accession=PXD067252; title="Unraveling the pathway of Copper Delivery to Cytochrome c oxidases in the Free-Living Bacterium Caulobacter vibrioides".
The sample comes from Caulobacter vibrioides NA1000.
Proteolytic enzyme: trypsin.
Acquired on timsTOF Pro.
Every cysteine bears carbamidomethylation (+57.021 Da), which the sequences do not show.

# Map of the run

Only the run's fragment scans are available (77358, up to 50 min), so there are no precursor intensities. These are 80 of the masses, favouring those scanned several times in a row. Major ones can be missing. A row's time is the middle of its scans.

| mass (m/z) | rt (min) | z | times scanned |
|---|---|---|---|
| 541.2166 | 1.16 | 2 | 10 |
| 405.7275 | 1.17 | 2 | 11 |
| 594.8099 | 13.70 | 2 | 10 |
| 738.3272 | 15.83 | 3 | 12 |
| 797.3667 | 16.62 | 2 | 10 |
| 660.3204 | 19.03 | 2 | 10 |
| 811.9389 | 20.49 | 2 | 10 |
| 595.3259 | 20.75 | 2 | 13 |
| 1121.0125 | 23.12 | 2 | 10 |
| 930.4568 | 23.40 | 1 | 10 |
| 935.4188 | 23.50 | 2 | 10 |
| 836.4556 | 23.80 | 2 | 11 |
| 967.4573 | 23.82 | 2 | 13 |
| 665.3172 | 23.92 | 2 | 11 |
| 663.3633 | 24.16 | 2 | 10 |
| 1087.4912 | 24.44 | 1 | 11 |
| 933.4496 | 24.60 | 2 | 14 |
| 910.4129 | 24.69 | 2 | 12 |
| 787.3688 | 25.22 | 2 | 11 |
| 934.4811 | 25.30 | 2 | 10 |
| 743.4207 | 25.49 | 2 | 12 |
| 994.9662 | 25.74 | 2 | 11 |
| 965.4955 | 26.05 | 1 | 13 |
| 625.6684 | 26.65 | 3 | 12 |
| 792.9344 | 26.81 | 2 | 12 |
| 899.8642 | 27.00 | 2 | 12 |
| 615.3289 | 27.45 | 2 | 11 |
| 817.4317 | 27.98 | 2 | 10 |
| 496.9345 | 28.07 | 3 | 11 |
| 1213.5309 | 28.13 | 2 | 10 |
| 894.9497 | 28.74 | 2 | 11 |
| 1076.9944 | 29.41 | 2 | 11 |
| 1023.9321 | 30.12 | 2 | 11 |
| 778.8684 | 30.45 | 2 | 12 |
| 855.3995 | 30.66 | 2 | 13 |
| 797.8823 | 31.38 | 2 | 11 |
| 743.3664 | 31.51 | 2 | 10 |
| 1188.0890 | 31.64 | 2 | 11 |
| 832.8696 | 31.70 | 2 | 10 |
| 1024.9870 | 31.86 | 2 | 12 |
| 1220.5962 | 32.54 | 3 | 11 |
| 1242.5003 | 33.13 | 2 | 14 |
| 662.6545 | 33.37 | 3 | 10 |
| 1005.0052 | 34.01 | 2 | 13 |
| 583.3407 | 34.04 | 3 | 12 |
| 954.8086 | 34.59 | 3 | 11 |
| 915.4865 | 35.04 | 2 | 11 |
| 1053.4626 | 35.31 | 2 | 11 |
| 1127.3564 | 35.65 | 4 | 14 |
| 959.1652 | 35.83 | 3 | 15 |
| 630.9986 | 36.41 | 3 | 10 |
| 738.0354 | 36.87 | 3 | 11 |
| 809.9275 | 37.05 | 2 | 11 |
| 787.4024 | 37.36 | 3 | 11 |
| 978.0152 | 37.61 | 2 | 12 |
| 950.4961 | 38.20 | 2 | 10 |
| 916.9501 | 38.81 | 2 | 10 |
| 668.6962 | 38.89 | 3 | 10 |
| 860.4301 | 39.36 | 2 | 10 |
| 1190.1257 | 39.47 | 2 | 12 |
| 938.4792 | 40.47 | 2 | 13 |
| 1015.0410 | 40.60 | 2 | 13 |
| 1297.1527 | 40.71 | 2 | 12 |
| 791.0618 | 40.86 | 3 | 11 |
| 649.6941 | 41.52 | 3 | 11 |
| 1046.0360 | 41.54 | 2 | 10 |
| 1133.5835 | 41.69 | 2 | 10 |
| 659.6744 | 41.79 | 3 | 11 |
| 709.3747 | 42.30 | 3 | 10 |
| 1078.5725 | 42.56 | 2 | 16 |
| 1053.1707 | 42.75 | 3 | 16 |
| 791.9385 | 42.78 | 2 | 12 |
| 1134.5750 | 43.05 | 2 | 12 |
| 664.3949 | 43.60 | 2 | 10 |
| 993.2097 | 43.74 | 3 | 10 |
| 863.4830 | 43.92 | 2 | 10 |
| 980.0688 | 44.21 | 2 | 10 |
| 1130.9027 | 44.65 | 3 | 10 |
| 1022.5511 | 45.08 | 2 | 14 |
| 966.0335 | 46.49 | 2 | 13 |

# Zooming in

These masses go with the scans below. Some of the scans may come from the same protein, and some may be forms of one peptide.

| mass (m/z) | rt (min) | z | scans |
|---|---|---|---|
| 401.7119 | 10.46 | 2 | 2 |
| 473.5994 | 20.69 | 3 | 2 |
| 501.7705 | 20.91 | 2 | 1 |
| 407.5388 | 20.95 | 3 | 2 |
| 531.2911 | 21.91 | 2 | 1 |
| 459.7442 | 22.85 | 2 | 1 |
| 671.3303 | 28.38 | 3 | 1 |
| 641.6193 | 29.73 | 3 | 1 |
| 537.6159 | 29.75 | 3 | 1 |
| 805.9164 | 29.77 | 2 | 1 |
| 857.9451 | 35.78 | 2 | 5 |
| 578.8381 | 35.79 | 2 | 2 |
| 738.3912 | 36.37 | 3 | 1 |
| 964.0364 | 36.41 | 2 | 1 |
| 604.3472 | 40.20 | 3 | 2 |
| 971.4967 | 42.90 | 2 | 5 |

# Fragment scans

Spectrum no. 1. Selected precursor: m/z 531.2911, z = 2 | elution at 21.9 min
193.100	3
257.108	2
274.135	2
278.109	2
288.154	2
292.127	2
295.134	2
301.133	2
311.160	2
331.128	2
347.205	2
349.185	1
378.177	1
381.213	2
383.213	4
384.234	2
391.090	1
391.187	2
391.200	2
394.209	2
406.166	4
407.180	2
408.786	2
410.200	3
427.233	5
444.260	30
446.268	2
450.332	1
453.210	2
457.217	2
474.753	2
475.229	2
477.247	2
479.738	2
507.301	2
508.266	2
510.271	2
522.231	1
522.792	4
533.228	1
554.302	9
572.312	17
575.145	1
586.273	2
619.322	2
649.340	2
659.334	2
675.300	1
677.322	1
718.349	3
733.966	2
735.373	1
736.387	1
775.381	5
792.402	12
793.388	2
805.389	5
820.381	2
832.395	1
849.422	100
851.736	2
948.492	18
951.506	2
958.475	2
Match: LVGGYQPTAR
Confidence in the match: 99%
Identified fragments: YQ internal (292.127) | y3 (347.205) | y4-17 (427.233) | y4 (444.260) | y9^2 (474.753) | y5-18 (554.302) | y5 (572.312) | y6-17 (718.349) | y6 (735.373) | y7-17 (775.381) | y7 (792.402) | y8-17 (832.395) | y8 (849.422) | y9 (948.492)

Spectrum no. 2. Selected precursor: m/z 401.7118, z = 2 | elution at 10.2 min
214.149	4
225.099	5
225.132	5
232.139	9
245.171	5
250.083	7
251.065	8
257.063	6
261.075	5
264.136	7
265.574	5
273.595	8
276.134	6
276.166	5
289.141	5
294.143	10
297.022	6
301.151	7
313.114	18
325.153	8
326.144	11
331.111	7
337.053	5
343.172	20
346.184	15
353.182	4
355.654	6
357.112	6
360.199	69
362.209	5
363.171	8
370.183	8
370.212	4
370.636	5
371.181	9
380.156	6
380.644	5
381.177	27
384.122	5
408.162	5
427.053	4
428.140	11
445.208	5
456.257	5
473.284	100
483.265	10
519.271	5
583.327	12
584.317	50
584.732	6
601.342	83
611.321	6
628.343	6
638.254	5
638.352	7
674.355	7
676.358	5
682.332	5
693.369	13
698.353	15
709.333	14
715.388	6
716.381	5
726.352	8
Match: SNQIQGR
Confidence in the match: 99%
Identified fragments: y2 (232.139) | b3-17 (313.114) | y3-17 (343.172) | y3 (360.199) | y4-17 (456.257) | y4 (473.284) | y5-17 (584.317) | y5 (601.342) | y6-17 (698.353) | y6 (715.388)

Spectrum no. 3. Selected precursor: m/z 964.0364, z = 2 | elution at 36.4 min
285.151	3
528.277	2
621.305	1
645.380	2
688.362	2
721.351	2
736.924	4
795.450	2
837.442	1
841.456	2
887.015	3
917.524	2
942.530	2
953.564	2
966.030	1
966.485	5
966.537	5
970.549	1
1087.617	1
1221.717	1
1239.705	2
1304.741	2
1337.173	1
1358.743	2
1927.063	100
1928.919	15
Match: GVQTALAQALGKTPEVSTR
Confidence in the match: 60%
Identified fragments: b3 (285.151) | y6 (688.362) | y10 (1087.617) | b13-18 (1221.717) | b13 (1239.705) | precursor (1927.063)

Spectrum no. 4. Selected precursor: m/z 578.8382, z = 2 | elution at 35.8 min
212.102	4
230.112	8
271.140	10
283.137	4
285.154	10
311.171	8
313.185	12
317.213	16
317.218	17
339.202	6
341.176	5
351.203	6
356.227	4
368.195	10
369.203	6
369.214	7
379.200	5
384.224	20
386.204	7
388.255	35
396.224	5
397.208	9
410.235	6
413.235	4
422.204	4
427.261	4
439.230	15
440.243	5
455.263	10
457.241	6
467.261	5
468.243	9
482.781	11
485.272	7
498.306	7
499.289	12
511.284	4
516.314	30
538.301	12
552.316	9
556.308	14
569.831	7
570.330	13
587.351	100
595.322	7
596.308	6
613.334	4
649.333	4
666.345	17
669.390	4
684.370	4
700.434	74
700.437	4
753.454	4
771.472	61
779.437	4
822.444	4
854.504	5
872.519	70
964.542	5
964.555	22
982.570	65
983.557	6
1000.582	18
Match: GVQTALAQALGK
Confidence in the match: 99%
Identified fragments: QT-18 internal (212.102) | QT internal (230.112) | AQA internal (271.140) | b3 (285.154) | LAQ internal (313.185) | y3 (317.218) | b4-18 (368.195) | ALAQ internal (384.224) | b4 (386.204) | y4 (388.255) | b5-18 (439.230) | b5 (457.241) | y5-17 (499.289) | y5 (516.314) | b6-18 (552.316) | precursor-18^2 (569.831) | b6 (570.330) | y6 (587.351) | y7 (700.434) | y8 (771.472) | b9-18 (822.444) | y9-18 (854.504) | y9 (872.519) | y10-18 (982.570) | y10-17 (983.557) | y10 (1000.582)

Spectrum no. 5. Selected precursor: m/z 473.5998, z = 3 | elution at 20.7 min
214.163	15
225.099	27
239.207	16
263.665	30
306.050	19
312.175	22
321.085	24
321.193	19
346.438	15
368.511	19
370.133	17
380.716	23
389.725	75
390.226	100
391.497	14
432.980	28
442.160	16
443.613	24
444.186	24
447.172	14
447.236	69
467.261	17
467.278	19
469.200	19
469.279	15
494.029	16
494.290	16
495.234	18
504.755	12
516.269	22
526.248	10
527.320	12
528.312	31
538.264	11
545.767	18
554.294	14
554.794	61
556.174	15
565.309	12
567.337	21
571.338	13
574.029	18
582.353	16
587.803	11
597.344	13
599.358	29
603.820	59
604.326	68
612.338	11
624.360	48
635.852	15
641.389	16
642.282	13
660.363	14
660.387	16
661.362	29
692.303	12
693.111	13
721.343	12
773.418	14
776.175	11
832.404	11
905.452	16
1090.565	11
Match: VLVVDDHPVNRR
Confidence in the match: 99%
Identified fragments: y5^2 (321.193) | y6^2 (389.725) | y7^2 (447.236) | y8^2 (504.755) | y9-17^2 (545.767) | y9^2 (554.294) | y10^2 (603.820) | y10^2 iso1 (604.326) | y5-17 (624.360) | y5 (641.389) | y11^2 (660.363)

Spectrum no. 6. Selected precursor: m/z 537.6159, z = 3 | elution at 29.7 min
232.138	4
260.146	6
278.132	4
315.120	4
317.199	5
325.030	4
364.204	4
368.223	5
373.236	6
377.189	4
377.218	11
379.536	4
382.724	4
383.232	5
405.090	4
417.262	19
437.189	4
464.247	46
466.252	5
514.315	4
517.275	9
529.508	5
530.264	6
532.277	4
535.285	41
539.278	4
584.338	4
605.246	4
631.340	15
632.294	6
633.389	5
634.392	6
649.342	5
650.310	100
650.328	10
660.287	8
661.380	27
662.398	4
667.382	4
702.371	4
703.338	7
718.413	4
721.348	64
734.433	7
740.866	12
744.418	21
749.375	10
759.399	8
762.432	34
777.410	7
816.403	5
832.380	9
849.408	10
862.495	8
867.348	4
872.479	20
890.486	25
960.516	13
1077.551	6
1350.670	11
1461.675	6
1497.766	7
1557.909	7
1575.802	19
Match: LFRPFTQADASTTR
Confidence in the match: 99%
Identified fragments: y3 (377.218) | b3 (417.262) | y4 (464.247) | b4 (514.315) | y5-18 (517.275) | b9-17^2 (530.264) | y5 (535.285) | y6-18 (632.294) | a5 (633.389) | y6 (650.310) | b5 (661.380) | y7-18 (703.338) | y7 (721.348) | a6 (734.433) | y13-17^2 (740.866) | b6-18 (744.418) | y13^2 (749.375) | b6 (762.432) | y8-17 (832.380) | y8 (849.408) | a7 (862.495) | b7-18 (872.479) | b7 (890.486) | y12 (1350.670)

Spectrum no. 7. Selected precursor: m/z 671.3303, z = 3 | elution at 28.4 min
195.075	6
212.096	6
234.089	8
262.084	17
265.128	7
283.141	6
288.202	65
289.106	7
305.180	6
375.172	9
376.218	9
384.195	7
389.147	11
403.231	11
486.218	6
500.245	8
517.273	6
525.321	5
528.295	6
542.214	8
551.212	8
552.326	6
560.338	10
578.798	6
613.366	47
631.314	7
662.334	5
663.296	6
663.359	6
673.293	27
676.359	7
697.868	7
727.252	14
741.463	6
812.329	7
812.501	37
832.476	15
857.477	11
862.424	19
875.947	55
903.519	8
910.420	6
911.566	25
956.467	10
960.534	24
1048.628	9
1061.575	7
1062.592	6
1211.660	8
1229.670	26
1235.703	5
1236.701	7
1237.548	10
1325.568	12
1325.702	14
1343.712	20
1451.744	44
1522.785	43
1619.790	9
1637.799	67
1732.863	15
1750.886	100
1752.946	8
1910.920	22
Match: TCLDAGCDAHVAKPIDLR
Confidence in the match: 99%
Identified fragments: a2 (234.089) | b2 (262.084) | y2 (288.202) | b3 (375.172) | CLD internal (389.147) | y3 (403.231) | b10-18^2 (542.214) | b10^2 (551.212) | y10^2 (560.338) | y5 (613.366) | y12^2 (697.868) | y6 (741.463) | y7 (812.501) | y16^2 (875.947) | b17-18^2 (910.420) | y8 (911.566) | y9 (1048.628) | y13 (1451.744) | y14 (1522.785) | y15-18 (1619.790) | y15 (1637.799) | y16-18 (1732.863) | y16 (1750.886) | y17 (1910.920)

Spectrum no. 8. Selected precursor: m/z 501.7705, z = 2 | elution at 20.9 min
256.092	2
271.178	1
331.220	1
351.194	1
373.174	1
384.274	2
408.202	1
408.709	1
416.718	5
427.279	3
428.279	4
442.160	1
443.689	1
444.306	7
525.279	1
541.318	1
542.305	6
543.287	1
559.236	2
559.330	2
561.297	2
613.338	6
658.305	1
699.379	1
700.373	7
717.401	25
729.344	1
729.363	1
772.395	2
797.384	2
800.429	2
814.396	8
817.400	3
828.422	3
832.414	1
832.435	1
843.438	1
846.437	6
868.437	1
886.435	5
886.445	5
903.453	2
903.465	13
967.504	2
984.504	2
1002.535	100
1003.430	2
Match: VADSADLRR
Confidence in the match: 99%
Identified fragments: y2 (331.220) | b4 (373.174) | y7-17^2 (408.202) | y7^2 (416.718) | y3-17 (427.279) | y3 (444.306) | y4-18 (541.318) | y4-17 (542.305) | b6 (559.236) | y4 (559.330) | y5-17 (613.338) | y6-17 (700.373) | y6 (717.401) | a8 (800.429) | b8 (828.422) | y7 (832.435) | y8-17 (886.435) | y8 (903.465) | precursor (1002.535)

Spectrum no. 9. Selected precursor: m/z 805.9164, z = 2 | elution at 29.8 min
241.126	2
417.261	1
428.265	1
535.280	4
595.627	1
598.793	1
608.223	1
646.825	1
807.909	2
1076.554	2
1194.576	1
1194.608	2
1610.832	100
Match: LFRPFTQADASTTR
Confidence in the match: 60%
Identified fragments: b3 (417.261) | y5 (535.280) | b9 (1076.554) | y11 (1194.576) | precursor (1610.832)

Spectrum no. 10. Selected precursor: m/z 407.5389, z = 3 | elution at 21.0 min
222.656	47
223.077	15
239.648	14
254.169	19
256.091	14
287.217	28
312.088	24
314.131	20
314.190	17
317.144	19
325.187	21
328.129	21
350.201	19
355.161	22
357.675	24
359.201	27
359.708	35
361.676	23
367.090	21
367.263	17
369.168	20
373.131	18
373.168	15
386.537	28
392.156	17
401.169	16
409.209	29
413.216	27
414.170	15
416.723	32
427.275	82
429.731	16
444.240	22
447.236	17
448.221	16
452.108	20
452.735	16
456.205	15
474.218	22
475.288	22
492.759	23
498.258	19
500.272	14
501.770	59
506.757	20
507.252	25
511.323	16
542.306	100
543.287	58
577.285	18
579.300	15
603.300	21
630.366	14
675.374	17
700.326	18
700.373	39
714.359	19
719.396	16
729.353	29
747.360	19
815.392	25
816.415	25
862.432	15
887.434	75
Match: AM[Oxidation]VADSADLRR
Confidence in the match: 99%
Identified fragments: y3^2 (222.656) | y2-17 (314.190) | b4-64 (325.187) | y6-18^2 (350.201) | y6^2 (359.201) | y7^2 (416.723) | y3-17 (427.275) | y9-18^2 (492.759) | y9^2 (501.770) | y4-17 (542.306) | y5 (630.366) | y6-17 (700.373) | y7-17 (815.392)

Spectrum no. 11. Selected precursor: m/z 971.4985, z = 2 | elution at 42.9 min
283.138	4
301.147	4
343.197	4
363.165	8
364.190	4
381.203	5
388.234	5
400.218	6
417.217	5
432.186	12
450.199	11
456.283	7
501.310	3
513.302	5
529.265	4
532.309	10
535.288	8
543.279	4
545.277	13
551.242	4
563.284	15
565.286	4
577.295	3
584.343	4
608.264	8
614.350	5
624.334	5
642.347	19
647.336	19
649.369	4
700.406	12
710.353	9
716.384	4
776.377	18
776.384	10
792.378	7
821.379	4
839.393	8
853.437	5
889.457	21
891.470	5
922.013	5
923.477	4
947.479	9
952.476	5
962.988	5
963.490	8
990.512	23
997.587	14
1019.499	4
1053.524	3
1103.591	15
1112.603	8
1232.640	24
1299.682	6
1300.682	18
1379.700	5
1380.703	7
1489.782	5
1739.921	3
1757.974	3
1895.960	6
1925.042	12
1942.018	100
Match: YAQSLFELTIEN[Deamidated]GSLQK
Confidence in the match: 98%
Identified fragments: b3 (363.165) | AQSL internal (400.218) | b4-18 (432.186) | b4 (450.199) | y5 (532.309) | a5 (535.288) | b5-18 (545.277) | b5 (563.284) | y6 (647.336) | b6 (710.353) | y7 (776.377) | b7-18 (821.379) | b7 (839.393) | y8 (889.457) | b8 (952.476) | precursor-17^2 (962.988) | precursor-17^2 iso1 (963.490) | y9 (990.512) | b9 (1053.524) | y10 (1103.591) | y11 (1232.640) | y12 (1379.700) | y12 iso1 (1380.703)

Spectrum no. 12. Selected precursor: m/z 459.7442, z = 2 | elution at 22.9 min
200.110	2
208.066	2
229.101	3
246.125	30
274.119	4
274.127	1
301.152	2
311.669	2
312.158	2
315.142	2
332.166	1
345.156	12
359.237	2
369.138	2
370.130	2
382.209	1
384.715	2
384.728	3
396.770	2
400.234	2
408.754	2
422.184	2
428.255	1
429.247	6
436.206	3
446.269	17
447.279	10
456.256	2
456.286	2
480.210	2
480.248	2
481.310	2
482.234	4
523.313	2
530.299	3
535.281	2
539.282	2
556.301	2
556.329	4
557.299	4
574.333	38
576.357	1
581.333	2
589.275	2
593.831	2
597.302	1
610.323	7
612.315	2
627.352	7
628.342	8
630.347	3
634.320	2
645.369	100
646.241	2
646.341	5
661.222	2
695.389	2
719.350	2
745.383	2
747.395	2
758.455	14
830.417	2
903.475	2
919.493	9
Match: CLAQSLAR
Confidence in the match: 99%
Identified fragments: a2 (246.125) | b2 (274.119) | b3 (345.156) | y3 (359.237) | y4-18 (428.255) | y4-17 (429.247) | y4 (446.269) | y5-18 (556.329) | y5-17 (557.299) | y5 (574.333) | y6-18 (627.352) | y6-17 (628.342) | y6 (645.369) | y7 (758.455)

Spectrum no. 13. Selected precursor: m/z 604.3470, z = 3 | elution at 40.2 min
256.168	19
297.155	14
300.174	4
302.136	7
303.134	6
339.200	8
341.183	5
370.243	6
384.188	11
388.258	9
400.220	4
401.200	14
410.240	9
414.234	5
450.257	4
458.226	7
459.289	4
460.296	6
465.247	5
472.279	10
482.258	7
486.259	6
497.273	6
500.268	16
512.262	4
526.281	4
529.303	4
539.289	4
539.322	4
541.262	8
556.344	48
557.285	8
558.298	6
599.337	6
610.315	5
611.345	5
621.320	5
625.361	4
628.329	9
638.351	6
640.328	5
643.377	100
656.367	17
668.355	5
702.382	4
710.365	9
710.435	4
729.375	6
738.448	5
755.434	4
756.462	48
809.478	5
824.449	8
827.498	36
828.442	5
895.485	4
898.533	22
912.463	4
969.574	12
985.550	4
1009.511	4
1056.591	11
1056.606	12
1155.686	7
Match: GVVTAEVVSAAALSPAQLK
Confidence in the match: 99%
Identified fragments: b3 (256.168) | PAQ internal (297.155) | TAE internal (302.136) | b4-18 (339.200) | y3-18 (370.243) | SPAQ internal (384.188) | y3 (388.258) | b5-18 (410.240) | y4 (459.289) | a6 (529.303) | b6-18 (539.289) | y5-17 (539.322) | y5 (556.344) | b6 (557.285) | y6-18 (625.361) | b7-18 (638.351) | y6 (643.377) | b7 (656.367) | y7-18 (738.448) | b8 (755.434) | y7 (756.462) | y8-18 (809.478) | b9-18 (824.449) | y8 (827.498) | b10-18 (895.485) | y9 (898.533) | y10 (969.574) | y11 (1056.606) | y12 (1155.686)

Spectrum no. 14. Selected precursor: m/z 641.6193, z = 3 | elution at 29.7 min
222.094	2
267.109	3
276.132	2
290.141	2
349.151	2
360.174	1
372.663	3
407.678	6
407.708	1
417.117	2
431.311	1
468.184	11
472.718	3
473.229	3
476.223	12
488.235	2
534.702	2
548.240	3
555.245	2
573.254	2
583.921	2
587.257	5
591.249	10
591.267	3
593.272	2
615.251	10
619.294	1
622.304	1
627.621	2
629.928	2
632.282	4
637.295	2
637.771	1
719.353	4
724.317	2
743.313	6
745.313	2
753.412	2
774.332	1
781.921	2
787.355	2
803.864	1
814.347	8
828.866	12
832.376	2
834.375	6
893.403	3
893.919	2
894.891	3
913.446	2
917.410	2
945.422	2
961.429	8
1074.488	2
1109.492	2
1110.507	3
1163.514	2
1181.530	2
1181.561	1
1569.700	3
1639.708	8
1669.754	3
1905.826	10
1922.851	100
Match: HESGGFQAFQDKDWDR
Confidence in the match: 99%
Identified fragments: b2 (267.109) | y2 (290.141) | SGGF internal (349.151) | y5^2 (360.174) | b8^2 (407.678) | b5 (468.184) | y7-18^2 (472.718) | y3 (476.223) | y8^2 (555.245) | a6 (587.257) | y4 (591.249) | b6 (615.251) | y5 (719.353) | b13^2 (724.317) | b7 (743.313) | b8 (814.347) | y14^2 (828.866) | y6 (834.375) | y15^2 (893.403) | y7-17 (945.422) | b9 (961.429) | y8 (1109.492) | y9-17 (1163.514) | y13 (1569.700) | y14-17 (1639.708) | precursor (1922.851)

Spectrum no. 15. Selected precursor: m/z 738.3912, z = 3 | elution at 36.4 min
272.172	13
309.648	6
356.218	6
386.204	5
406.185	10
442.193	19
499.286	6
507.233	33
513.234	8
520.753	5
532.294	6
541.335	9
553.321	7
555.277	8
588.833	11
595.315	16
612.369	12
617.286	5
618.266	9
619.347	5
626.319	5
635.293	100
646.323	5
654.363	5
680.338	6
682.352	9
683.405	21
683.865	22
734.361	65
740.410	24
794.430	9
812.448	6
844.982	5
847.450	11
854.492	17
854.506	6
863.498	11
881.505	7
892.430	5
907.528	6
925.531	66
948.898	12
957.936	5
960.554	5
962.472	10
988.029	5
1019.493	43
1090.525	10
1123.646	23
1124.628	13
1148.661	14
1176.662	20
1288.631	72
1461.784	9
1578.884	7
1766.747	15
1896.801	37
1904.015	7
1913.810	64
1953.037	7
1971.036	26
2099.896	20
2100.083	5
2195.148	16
Match: IEAGKLEIAPTAGDLVQTCAR
Confidence in the match: 99%
Identified fragments: LEI internal (356.218) | EAGK internal (386.204) | y3 (406.185) | PTAGD internal (442.193) | b5 (499.286) | y4 (507.233) | b11-18^2 (553.321) | PTAGDL internal (555.277) | b12-18^2 (588.833) | b6 (612.369) | y5-18 (617.286) | y5-17 (618.266) | y5 (635.293) | y13^2 (680.338) | b14^2 (683.865) | y6 (734.361) | b15^2 (740.410) | y7 (847.450) | b8 (854.492) | b9-18 (907.528) | b9 (925.531) | y8 (962.472) | y9 (1019.493) | y10 (1090.525) | b11 (1123.646) | b12-18 (1176.662) | y12 (1288.631) | b15-18 (1461.784) | b16 (1578.884) | y19-18 (1953.037) | y19 (1971.036) | y20 (2100.083)
Further peaks fit a co-eluting peptide: LWFGTMHDGEENNSGSLYR (3+, m/z 738.33): y5 (595.315) | y6 (682.352) | y16 (1766.747) | y17 (1913.810) | y18 (2099.896)

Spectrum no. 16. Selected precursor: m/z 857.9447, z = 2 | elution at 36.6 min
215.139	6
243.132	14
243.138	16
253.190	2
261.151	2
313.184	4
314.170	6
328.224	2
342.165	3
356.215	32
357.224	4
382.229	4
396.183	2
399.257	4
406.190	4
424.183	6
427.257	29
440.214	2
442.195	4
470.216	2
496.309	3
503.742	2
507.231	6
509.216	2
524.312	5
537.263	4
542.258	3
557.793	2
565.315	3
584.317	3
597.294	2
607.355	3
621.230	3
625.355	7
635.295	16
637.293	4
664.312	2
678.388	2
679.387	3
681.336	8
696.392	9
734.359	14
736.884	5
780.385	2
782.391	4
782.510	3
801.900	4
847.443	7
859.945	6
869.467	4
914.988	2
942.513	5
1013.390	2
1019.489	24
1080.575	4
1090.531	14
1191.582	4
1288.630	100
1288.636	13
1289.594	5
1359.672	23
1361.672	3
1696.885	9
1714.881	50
Relative to scan 15, the neutral mass is about 498.28 Da lighter. Shared peaks include scan 15's y3, y4, y5, y6, y7, y9, y10 and y12. Shifted by that mass: scan 15's b8 to 356.215 (b3 here), b9 to 427.257 (b4 here), b11 to 625.355 (b6 here).
Match: LEIAPTAGDLVQTCAR
Confidence in the match: 99%
Identified fragments: a2 (215.139) | b2 (243.132) | EIA internal (314.170) | a3 (328.224) | b3 (356.215) | a4 (399.257) | y3 (406.190) | b4 (427.257) | PTAGD internal (442.195) | a5 (496.309) | y4 (507.231) | b5 (524.312) | y10-17^2 (537.263) | b6-18 (607.355) | b6 (625.355) | y5 (635.295) | b7-18 (678.388) | b7 (696.392) | y6 (734.359) | y14^2 (736.884) | y7 (847.443) | y9 (1019.489) | b11 (1080.575) | y10 (1090.531) | y11 (1191.582) | y12 (1288.630) | y13 (1359.672) | precursor (1714.881)

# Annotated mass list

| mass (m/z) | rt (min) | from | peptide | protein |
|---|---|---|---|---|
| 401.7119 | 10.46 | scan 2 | SNQIQGR | histidine kinase (A0A0H3CCG2) |
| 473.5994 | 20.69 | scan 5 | VLVVDDHPVNRR | histidine kinase (A0A0H3CCG2) |
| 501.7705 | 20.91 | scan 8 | VADSADLRR | atpH |
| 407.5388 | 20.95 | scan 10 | AM[Oxidation]VADSADLRR | atpH |
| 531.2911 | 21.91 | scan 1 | LVGGYQPTAR | histidine kinase (A0A0H3CCG2) |
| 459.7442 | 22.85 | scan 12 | CLAQSLAR | histidine kinase (A0A0H3CCG2) |
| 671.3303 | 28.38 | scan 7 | TCLDAGCDAHVAKPIDLR | histidine kinase (A0A0H3CCG2) |
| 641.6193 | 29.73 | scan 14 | HESGGFQAFQDKDWDR | histidine kinase (A0A0H3CCG2) |
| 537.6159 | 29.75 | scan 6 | LFRPFTQADASTTR | histidine kinase (A0A0H3CCG2) |
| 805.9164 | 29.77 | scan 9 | LFRPFTQADASTTR (uncertain) | histidine kinase (A0A0H3CCG2), if the peptide is right |
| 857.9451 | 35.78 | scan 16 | LEIAPTAGDLVQTCAR | histidine kinase (A0A0H3CCG2) |
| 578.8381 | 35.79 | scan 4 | GVQTALAQALGK | atpH |
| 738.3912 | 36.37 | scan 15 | IEAGKLEIAPTAGDLVQTCAR | histidine kinase (A0A0H3CCG2) |
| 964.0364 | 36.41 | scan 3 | GVQTALAQALGKTPEVSTR (uncertain) | atpH, if the peptide is right |
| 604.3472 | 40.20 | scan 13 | GVVTAEVVSAAALSPAQLK | atpH |
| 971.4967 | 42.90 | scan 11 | YAQSLFELTIEN[Deamidated]GSLQK | atpH |

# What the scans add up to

- Scans 1, 2, 5, 6, 7, 12, 14, 15 and 16: 9 peptides of histidine kinase (CCNA_03171, A0A0H3CCG2). These scans cover residues 81-87, 120-135, 526-556, 636-649, 720-731, 808-825 and 834-841 of its 850 residues. Scan 9 may belong here too.
- Scans 4, 8, 10, 11 and 13: 5 peptides of ATP synthase subunit delta (atpH, B8H5I3). These scans cover residues 14-30, 40-50 and 111-141 of its 184 residues. Scan 3 may belong here too.